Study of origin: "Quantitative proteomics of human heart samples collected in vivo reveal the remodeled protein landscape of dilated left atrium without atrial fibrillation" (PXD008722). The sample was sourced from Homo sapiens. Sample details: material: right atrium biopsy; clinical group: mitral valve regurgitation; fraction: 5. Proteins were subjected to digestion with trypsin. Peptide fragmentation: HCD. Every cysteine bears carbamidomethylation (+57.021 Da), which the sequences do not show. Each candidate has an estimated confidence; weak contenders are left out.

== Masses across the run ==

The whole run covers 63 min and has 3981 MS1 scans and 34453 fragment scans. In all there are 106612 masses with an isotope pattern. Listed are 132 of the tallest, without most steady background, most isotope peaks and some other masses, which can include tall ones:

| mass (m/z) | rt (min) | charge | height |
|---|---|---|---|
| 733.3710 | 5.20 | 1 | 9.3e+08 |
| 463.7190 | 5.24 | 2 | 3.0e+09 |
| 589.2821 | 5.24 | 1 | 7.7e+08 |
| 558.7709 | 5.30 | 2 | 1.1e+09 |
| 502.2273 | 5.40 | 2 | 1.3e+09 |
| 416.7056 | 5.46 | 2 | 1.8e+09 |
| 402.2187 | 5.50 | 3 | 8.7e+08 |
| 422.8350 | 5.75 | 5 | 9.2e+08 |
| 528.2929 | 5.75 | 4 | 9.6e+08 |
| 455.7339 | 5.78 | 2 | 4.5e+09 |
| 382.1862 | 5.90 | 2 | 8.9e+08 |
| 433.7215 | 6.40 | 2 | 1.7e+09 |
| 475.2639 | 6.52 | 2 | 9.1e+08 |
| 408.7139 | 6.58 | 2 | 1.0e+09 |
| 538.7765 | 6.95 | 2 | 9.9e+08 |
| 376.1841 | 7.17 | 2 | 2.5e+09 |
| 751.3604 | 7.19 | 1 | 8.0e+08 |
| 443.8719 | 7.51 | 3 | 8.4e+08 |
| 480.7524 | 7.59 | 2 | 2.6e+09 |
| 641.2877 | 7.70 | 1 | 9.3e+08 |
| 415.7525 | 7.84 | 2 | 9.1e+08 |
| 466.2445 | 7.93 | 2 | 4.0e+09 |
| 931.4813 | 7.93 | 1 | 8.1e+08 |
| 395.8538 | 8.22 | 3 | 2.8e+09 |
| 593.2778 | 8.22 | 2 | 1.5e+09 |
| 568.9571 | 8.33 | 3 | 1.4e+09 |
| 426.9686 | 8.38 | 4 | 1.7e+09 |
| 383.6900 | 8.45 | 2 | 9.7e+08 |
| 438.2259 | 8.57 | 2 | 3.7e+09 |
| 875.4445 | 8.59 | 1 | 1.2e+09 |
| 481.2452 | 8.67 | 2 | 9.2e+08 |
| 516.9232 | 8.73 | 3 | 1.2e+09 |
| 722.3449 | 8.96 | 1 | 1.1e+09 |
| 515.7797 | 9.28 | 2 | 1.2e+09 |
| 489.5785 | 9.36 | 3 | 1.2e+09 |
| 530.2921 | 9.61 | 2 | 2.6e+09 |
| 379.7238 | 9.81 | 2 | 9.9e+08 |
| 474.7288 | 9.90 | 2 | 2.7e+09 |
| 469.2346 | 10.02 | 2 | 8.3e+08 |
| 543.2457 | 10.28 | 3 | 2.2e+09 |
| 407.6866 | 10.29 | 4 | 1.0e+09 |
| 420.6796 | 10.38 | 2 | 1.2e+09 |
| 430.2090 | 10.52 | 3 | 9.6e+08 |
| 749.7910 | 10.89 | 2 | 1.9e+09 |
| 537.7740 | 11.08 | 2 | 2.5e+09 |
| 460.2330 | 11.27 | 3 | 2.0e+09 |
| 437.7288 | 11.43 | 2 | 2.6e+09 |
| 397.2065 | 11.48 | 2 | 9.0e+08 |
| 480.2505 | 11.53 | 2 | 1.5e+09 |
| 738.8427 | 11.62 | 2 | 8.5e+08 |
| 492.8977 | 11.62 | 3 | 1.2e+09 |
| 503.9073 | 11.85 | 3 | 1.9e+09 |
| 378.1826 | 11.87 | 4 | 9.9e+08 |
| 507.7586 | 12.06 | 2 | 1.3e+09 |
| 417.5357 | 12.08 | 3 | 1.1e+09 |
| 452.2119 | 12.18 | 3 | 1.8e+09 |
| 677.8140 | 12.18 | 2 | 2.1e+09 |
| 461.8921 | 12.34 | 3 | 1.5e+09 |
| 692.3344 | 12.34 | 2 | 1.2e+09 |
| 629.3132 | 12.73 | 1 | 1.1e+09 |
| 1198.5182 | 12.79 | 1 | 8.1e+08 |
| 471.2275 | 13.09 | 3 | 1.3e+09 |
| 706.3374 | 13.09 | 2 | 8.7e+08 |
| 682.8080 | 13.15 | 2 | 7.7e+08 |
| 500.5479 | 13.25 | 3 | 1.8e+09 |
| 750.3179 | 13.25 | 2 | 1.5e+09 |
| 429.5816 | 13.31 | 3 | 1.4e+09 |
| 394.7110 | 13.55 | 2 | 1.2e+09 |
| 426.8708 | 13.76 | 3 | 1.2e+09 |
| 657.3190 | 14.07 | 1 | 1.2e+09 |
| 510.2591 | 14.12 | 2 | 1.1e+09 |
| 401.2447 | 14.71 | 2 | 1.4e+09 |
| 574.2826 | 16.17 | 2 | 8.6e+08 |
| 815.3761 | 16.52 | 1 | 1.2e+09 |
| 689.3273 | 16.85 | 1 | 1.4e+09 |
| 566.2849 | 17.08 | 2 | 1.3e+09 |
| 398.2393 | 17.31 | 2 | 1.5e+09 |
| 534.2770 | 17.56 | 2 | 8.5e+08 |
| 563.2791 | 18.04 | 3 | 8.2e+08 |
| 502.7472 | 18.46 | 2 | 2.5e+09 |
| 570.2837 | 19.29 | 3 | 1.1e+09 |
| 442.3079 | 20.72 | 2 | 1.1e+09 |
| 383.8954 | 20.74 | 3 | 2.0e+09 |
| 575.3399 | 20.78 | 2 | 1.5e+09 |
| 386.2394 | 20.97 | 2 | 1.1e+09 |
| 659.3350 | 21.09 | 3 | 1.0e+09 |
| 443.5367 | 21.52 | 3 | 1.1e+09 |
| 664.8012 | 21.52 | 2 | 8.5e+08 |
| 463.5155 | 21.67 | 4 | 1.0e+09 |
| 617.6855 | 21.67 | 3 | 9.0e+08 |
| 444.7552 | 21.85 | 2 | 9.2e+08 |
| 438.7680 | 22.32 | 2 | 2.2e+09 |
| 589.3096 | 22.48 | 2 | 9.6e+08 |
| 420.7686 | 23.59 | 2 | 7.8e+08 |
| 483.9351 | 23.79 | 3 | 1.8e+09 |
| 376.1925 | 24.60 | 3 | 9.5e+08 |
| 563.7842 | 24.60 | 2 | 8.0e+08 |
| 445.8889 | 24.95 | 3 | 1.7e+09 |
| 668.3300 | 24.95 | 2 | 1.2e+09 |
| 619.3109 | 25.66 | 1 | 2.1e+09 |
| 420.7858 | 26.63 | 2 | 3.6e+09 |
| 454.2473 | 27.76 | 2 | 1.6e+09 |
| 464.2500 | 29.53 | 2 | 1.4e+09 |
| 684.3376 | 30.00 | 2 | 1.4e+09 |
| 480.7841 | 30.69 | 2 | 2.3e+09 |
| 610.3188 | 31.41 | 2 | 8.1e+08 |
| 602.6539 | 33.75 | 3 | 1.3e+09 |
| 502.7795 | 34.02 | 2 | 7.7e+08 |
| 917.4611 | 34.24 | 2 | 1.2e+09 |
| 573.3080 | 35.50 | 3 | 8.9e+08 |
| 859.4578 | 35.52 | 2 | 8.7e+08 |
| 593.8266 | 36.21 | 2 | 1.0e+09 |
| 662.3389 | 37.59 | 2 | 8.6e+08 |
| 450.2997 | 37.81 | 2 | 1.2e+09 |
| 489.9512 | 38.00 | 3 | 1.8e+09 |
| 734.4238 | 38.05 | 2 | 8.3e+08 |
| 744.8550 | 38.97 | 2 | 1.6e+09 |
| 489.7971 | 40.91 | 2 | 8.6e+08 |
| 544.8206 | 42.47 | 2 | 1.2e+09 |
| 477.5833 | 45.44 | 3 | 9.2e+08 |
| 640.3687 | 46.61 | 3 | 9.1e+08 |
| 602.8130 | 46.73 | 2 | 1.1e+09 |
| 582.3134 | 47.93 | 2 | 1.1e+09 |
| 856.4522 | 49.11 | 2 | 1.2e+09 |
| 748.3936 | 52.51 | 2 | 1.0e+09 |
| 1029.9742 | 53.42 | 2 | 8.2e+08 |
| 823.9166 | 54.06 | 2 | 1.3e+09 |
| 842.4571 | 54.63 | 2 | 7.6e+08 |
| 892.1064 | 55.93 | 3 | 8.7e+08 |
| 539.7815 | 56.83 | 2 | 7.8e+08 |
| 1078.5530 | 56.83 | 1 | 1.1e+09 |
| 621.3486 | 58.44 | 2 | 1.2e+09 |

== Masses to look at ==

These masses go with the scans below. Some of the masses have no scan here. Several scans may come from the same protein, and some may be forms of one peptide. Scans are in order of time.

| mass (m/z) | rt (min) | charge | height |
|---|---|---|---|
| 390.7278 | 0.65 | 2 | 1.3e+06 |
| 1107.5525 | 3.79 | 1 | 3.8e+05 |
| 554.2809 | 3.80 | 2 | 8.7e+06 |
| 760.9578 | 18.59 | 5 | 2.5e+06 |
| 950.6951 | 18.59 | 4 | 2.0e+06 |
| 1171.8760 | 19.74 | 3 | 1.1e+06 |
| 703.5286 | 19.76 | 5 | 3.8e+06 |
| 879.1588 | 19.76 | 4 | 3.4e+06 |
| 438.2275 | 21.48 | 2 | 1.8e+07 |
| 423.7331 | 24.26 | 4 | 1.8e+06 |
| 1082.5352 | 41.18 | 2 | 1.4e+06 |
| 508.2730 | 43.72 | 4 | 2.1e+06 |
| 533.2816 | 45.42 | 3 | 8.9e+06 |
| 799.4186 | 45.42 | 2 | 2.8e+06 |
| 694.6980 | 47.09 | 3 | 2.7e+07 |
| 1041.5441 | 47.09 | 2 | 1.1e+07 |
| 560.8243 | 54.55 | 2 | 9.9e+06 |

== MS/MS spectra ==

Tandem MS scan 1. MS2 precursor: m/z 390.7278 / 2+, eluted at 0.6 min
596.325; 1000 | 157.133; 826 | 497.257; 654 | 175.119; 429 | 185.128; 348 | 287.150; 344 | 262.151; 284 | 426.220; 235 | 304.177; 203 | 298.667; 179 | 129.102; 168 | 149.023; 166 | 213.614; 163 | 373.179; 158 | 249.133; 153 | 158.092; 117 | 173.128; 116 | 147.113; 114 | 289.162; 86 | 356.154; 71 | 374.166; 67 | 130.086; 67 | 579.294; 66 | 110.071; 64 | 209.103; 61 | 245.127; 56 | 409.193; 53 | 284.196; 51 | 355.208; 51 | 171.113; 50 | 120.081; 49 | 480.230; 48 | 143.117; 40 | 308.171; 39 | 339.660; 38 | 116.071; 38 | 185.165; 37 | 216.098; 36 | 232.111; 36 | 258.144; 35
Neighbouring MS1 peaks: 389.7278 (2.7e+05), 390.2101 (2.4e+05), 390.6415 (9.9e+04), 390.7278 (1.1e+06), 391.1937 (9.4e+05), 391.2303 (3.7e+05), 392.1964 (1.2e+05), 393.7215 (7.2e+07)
Assignment: AIVAHNR
Confidence: 0.99
Other contenders: none close
Source protein: Platelet endothelial cell adhesion molecule (PECAM1, P16284)
Assigned peaks:
596.325	y5
157.133	a2
497.257	y4
175.119	y1
185.128	b2
426.220	y3
298.667	y5^2
249.133	y4^2
158.092	y1-17
289.162	y2
579.294	y5-17
110.071	imm H
209.103	AH internal
409.193	y3-17
284.196	b3
355.208	y6^2
171.113	VA internal
480.230	y4-17
143.117	VA-28 internal
308.171	VAH internal

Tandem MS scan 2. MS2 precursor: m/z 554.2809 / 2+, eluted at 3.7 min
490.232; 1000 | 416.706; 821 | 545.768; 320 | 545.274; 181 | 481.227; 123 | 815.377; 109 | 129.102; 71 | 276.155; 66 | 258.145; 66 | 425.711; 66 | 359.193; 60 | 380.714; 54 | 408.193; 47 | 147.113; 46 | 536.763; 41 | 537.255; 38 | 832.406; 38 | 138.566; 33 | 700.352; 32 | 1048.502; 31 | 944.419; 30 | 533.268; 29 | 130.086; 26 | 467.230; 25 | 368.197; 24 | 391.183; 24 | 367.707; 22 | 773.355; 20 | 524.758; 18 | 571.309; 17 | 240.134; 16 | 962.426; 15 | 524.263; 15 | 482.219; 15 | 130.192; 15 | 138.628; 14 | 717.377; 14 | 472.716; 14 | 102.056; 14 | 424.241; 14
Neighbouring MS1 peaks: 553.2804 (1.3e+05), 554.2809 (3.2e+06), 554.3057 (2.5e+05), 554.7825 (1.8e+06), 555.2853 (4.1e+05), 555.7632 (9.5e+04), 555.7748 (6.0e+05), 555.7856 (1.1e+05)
Assignment: RRQFEDEK
Confidence: 0.90
Other contenders: none close
Source protein: Septin-7 (SEPTIN7, Q16181)
Assigned peaks:
416.706	b6^2
545.768	prec-17^2
545.274	prec-18^2
481.227	b7^2
815.377	b6-17
129.102	y1-18
276.155	y2
258.145	y2-18
359.193	b5^2
408.193	b6-17^2
147.113	y1
832.406	b6
700.352	b5-17
944.419	b7-17
130.086	y1-17
391.183	y3
571.309	b4-17
717.377	b5
472.716	b7-17^2
102.056	imm E
424.241	b3-17

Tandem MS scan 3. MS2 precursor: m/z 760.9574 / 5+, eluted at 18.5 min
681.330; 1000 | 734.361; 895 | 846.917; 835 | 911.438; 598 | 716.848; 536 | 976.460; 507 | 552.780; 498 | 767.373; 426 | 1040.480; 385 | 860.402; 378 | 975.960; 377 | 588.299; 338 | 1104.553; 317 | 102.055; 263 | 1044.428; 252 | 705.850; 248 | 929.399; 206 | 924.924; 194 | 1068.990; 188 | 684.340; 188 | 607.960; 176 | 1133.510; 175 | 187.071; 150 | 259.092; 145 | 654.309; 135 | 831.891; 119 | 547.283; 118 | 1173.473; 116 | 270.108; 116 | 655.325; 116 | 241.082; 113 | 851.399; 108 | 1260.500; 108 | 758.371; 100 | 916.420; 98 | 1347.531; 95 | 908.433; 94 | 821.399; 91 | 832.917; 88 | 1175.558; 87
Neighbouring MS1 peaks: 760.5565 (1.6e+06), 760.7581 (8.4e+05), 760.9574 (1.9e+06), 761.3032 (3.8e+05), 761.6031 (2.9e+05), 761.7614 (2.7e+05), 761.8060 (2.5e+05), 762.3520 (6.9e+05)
Assignment: ERQIAERPAEETGPQEEEGETAGEAPVSHHAATER selected as M+2
Confidence: 0.99
Other contenders: none close
Source protein: Spectrin beta chain, erythrocytic (SPTB, P11277)
Assigned peaks:
681.330	y13^2
734.361	b13^2
846.917	b15^2
911.438	b16^2
716.848	y14^2
976.460	b17^2 isotope
552.780	y10^2
767.373	y15^2
1040.480	b18^2
860.402	y17^2
975.960	b17^2
588.299	y11^2
1104.553	y10
102.055	a1
705.850	b12^2
924.924	y18^2
1068.990	b19^2
684.340	y6
607.960	b16^3
1133.510	b20^2
187.071	EG internal
259.092	EE internal
831.891	y16^2
547.283	y5
655.325	b11^2
241.082	EE-18 internal
851.399	y17-18^2
758.371	y15-18^2
916.420	y18-17^2
908.433	y8
821.399	y7

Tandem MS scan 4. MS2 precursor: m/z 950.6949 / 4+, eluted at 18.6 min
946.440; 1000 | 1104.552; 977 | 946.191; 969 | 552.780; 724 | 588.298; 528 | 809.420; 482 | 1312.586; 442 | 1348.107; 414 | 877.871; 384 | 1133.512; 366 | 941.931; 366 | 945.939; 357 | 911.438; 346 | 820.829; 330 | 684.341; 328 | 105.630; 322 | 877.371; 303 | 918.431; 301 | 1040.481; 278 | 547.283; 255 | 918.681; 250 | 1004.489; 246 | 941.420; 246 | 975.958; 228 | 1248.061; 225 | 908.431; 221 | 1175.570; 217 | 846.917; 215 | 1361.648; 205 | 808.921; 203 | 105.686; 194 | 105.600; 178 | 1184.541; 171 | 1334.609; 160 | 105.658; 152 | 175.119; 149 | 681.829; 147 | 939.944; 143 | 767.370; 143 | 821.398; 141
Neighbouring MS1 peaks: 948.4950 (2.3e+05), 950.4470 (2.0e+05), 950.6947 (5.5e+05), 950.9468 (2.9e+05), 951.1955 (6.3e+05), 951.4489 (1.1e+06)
Assignment: ERQIAERPAEETGPQEEEGETAGEAPVSHHAATER selected as M+1
Confidence: 0.90
Other contenders: none close
Source protein: Spectrin beta chain, erythrocytic (SPTB, P11277)
Assigned peaks:
946.440	prec-17^4 isotope
1104.552	y10
946.191	prec-17^4
552.780	y10^2
588.298	y11^2
1312.586	b24^2
1348.107	b25^2
1133.512	b20^2
945.939	prec-18^4
911.438	b16^2
684.341	y6
1040.481	b18^2
547.283	y5
975.958	b17^2
1248.061	b23^2
908.431	y8
846.917	b15^2
1361.648	y13
175.119	y1
767.370	y15^2
821.398	y7

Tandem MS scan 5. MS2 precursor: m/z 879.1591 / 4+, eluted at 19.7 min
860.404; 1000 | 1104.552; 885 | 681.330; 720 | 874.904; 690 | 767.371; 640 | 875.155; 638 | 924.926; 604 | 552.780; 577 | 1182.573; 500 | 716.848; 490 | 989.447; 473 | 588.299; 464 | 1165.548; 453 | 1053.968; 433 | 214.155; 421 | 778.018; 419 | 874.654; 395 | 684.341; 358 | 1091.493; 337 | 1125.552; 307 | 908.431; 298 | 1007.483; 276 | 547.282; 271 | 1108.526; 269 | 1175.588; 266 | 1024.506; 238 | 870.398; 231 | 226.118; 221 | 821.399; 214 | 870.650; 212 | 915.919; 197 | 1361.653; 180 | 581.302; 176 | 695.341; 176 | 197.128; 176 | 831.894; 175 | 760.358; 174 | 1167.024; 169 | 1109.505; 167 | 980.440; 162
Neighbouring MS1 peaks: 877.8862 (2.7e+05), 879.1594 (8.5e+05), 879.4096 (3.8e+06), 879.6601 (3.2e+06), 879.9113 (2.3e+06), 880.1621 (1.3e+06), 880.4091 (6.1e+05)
Assignment: QIAERPAEETGPQEEEGETAGEAPVSHHAATER
Confidence: 0.99
Other contenders: none close
Source protein: Spectrin beta chain, erythrocytic (SPTB, P11277)
Assigned peaks:
860.404	y17^2
1104.552	y10
681.330	y13^2
874.904	prec-17^4
767.371	y15^2
875.155	prec-17^4 isotope
924.926	y18^2
552.780	y10^2
1182.573	b11
716.848	y14^2
989.447	y19^2
588.299	y11^2
1165.548	b11-17
1053.968	y20^2
214.155	a2
778.018	y22^3
874.654	prec-18^4
684.341	y6
1091.493	y31^3
1125.552	b10
908.431	y8
547.282	y5
1108.526	b10-17
1175.588	y11
1024.506	b9
226.118	PQ internal
821.399	y7
915.919	y18-18^2
1361.653	y13
581.302	b5-17
695.341	b13-18^2
197.128	PV internal
831.894	y16^2
760.358	b14-17^2
980.440	y19-18^2

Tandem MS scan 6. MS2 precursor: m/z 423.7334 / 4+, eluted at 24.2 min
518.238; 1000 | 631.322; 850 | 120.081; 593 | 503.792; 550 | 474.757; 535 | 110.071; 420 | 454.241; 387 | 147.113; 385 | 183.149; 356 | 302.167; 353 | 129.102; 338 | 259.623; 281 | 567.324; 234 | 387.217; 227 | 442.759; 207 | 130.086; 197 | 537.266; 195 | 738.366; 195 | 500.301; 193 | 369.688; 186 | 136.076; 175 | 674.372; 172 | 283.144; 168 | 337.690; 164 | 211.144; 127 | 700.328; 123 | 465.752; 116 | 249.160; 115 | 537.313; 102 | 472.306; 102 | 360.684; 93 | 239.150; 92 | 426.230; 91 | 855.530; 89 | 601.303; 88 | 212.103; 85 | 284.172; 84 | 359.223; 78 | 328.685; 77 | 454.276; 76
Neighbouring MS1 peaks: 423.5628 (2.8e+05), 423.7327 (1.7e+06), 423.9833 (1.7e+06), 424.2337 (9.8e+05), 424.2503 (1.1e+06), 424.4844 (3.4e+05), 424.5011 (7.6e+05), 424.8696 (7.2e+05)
Assignment: VRM(ox)DLLPLHM(ox)GLHK
Confidence: 0.99
Other contenders: none close
Source protein: Protein-glutamine gamma-glutamyltransferase 2 (TGM2, P21980)
Assigned peaks:
518.238	b4
631.322	b5
120.081	b2-17^2
474.757	y8^2
110.071	imm H
454.241	b4-64
147.113	y1
183.149	LP-28 internal
129.102	y1-18
259.623	b4^2
567.324	b5-64
442.759	y8-64^2
130.086	y1-17
738.366	y6
369.688	y6^2
674.372	y6-64
337.690	y6-64^2
211.144	LP internal
537.313	y5-64
239.150	b2-17
426.230	y7^2
284.172	y2
454.276	y4

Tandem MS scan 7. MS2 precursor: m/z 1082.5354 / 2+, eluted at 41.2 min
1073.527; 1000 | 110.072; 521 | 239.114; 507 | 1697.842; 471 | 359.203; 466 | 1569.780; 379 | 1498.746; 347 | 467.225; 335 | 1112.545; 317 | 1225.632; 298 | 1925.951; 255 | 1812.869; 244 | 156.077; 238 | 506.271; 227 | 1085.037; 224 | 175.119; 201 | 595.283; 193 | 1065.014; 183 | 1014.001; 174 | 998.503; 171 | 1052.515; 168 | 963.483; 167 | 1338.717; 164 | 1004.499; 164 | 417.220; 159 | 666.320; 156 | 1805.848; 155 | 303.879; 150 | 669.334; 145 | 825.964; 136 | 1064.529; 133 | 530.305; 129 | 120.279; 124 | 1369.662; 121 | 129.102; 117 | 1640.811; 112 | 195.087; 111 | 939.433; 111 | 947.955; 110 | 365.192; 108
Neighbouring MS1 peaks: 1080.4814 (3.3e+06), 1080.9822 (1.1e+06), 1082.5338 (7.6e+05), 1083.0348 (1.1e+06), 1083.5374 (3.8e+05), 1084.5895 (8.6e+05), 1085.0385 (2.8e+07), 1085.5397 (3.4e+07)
Assignment: HTLDGAACLLNSNKYFPSR
Confidence: 0.99
Other contenders: none close
Source protein: MOB-like protein phocein (MOB4, Q9Y3A3)
Assigned peaks:
1073.527	prec-18^2
110.072	imm H
239.114	b2
1697.842	y15
359.203	y3
1569.780	y13
1498.746	y12
467.225	b4
1112.545	y9
1225.632	y10
1925.951	y17
1812.869	y16
506.271	y4
175.119	y1
595.283	b6
1014.001	y18^2
998.503	y8
1052.515	b10
963.483	y17^2
1338.717	y11
666.320	b7
1805.848	b16
669.334	y5
1640.811	y14
939.433	b9

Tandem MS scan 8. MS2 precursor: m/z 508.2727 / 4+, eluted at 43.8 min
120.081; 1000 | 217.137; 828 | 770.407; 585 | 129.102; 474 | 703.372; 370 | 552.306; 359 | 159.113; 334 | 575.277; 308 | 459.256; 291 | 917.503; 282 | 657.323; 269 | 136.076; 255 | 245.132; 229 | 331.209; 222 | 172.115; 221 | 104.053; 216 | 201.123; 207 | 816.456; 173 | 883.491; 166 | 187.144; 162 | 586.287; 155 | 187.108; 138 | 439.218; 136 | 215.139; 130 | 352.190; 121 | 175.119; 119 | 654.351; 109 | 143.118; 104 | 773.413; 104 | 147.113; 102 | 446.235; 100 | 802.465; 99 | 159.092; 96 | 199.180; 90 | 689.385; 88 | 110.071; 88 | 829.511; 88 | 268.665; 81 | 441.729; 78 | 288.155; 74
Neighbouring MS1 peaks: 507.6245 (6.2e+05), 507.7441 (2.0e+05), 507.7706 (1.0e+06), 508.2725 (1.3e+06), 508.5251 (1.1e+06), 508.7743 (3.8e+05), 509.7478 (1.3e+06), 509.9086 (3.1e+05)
Assignment: YKGIFNGFSVTLKEDGVR
Confidence: 0.99
Other contenders: none close
Source protein: Solute carrier family 25 member 3 (SLC25A3, Q00325)
Assigned peaks:
120.081	imm F
703.372	y6
552.306	y10^2
159.113	SV-28 internal
575.277	y5
459.256	y8^2
917.503	y8
136.076	imm Y
331.209	y3
201.123	VT internal
816.456	y7
187.144	TL-28 internal
187.108	SV internal
215.139	TL internal
352.190	y6^2
175.119	y1
654.351	y12^2
446.235	y4
288.155	SVT internal

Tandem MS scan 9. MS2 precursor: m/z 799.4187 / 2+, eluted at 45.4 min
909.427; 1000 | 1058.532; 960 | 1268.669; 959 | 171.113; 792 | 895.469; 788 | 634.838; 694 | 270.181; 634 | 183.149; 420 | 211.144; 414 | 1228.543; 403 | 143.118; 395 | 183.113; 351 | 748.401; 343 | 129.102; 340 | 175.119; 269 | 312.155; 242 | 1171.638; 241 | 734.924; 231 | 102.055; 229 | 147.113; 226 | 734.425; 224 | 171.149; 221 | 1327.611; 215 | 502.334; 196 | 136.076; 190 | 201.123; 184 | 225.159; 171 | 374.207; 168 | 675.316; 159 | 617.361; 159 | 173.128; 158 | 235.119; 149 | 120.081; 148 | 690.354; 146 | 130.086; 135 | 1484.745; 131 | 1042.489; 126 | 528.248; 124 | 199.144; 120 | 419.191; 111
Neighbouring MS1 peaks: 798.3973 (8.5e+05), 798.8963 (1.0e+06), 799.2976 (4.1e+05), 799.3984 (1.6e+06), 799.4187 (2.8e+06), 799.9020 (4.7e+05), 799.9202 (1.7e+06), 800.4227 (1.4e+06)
Assignment: ISEPLYFMDNLKK
Confidence: 0.99
Other contenders: none close
Source protein: Long-chain fatty acid transport protein 6 (SLC27A6, Q9Y2P4)
Assigned peaks:
1058.532	y8
1268.669	y10
895.469	y7
634.838	y10^2
183.149	PL-28 internal
211.144	PL internal
183.113	b2-18
748.401	y6
129.102	y1-18
312.155	b3-18
102.055	imm E
147.113	y1
502.334	y4
136.076	imm Y
201.123	b2
374.207	PLY internal
617.361	y5
173.128	a2
120.081	imm F
690.354	y11-18^2
130.086	y1-17
1484.745	y12
Likely co-fragmented peptide: AVVVGFDPHFSYMK (2+, m/z 798.90): b2 171.113, b3 270.181, y4 528.248, y5 675.316, y7 909.427, y10 1228.543, y11 1327.611

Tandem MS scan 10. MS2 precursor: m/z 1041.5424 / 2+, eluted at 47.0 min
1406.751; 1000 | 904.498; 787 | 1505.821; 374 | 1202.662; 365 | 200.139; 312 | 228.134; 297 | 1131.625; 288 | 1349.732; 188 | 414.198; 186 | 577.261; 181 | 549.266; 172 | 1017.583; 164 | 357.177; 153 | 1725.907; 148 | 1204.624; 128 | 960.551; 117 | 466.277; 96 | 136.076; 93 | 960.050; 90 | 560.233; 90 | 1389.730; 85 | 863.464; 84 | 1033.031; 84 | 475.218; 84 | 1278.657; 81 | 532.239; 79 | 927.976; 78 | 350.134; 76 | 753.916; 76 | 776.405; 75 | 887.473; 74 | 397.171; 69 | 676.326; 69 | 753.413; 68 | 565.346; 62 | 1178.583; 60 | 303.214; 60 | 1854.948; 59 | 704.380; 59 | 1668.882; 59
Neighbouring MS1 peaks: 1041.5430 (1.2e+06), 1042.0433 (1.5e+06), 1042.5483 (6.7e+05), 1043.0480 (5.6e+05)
Assignment: NLEGYVGFANLPNQVYRK
Confidence: 0.99
Other contenders: none close
Source protein: Septin-7 (SEPTIN7, Q16181)
Assigned peaks:
1406.751	y12
904.498	y7
1505.821	y13
1202.662	y10
200.139	a2
228.134	b2
1131.625	y9
1349.732	y11
414.198	b4
577.261	b5
549.266	a5
1017.583	y8
357.177	b3
1725.907	y15
466.277	y3
136.076	imm Y
560.233	b5-17
1389.730	y12-17
863.464	y15^2
1033.031	prec-17^2
927.976	y16^2
350.134	EGY internal
753.916	y13^2 isotope
887.473	y7-17
397.171	b4-17
676.326	b6
753.413	y13^2
565.346	y4
1178.583	b11
303.214	y2
1854.948	y16
1668.882	y14

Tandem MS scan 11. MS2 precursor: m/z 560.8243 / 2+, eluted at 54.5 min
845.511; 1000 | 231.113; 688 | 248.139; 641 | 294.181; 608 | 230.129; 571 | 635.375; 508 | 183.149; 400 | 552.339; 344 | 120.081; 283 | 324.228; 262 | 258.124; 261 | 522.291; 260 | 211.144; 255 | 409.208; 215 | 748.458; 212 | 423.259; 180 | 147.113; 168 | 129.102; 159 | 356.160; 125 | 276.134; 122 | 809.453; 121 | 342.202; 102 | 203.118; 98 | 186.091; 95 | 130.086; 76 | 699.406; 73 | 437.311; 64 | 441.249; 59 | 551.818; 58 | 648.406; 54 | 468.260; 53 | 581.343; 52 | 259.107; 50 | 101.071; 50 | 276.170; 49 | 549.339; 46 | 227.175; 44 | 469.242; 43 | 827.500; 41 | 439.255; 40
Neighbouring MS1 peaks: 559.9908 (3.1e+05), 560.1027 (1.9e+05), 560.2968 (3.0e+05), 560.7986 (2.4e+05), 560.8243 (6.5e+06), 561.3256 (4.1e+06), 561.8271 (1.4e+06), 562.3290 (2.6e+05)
Assignment: QFPILLDFK
Confidence: 0.99
Other contenders: none close
Source protein: Heparin cofactor 2 (SERPIND1, P05546)
Assigned peaks:
845.511	y7
248.139	a2
294.181	y2
635.375	y5
183.149	PI-28 internal
552.339	PILLD internal
120.081	imm F
324.228	PIL internal
258.124	b2-18
522.291	y4
211.144	PI internal
409.208	y3
748.458	y6
423.259	y7^2
147.113	y1
129.102	y1-18
356.160	b3-17
276.134	b2
809.453	b7-18
342.202	LLD internal
130.086	y1-17
699.406	PILLDF internal
437.311	PILL internal
551.818	prec-18^2
468.260	b4-18
581.343	b5-18
259.107	b2-17
101.071	a1
276.170	y2-18
227.175	IL internal
469.242	b4-17
827.500	y7-18

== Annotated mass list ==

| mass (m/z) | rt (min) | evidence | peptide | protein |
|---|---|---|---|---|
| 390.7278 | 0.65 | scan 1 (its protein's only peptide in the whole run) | AIVAHNR | PECAM1 (rests on one peptide) |
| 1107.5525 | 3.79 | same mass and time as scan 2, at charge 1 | RRQFEDEK | SEPTIN7 |
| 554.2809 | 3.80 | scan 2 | RRQFEDEK | SEPTIN7 |
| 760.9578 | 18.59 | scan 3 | ERQIAERPAEETGPQEEEGETAGEAPVSHHAATER selected as M+2 | SPTB |
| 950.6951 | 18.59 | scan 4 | ERQIAERPAEETGPQEEEGETAGEAPVSHHAATER selected as M+1 | SPTB |
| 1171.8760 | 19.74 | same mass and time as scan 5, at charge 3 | QIAERPAEETGPQEEEGETAGEAPVSHHAATER | SPTB |
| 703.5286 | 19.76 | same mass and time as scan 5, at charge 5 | QIAERPAEETGPQEEEGETAGEAPVSHHAATER | SPTB |
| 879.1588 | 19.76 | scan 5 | QIAERPAEETGPQEEEGETAGEAPVSHHAATER | SPTB |
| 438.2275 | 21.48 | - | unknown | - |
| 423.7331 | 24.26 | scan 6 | VRM(ox)DLLPLHM(ox)GLHK | TGM2 |
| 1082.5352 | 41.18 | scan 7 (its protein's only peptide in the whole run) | HTLDGAACLLNSNKYFPSR | MOB4 (rests on one peptide) |
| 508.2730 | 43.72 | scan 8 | YKGIFNGFSVTLKEDGVR | SLC25A3 |
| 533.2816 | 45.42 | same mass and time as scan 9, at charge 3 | ISEPLYFMDNLKK | SLC27A6 |
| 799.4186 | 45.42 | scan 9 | ISEPLYFMDNLKK | SLC27A6 |
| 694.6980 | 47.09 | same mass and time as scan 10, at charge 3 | NLEGYVGFANLPNQVYRK | SEPTIN7 |
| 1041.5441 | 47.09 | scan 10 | NLEGYVGFANLPNQVYRK | SEPTIN7 |
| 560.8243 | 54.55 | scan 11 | QFPILLDFK | SERPIND1 |

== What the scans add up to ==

- Scans 2 and 10: 2 peptides of Septin-7 (SEPTIN7, Q16181). These scans cover residues 26-43 and 401-408 of its 437 residues.
- Scans 3, 4 and 5: 2 peptides of Spectrin beta chain, erythrocytic (SPTB, P11277). These scans cover residues 2078-2112 of its 2137 residues.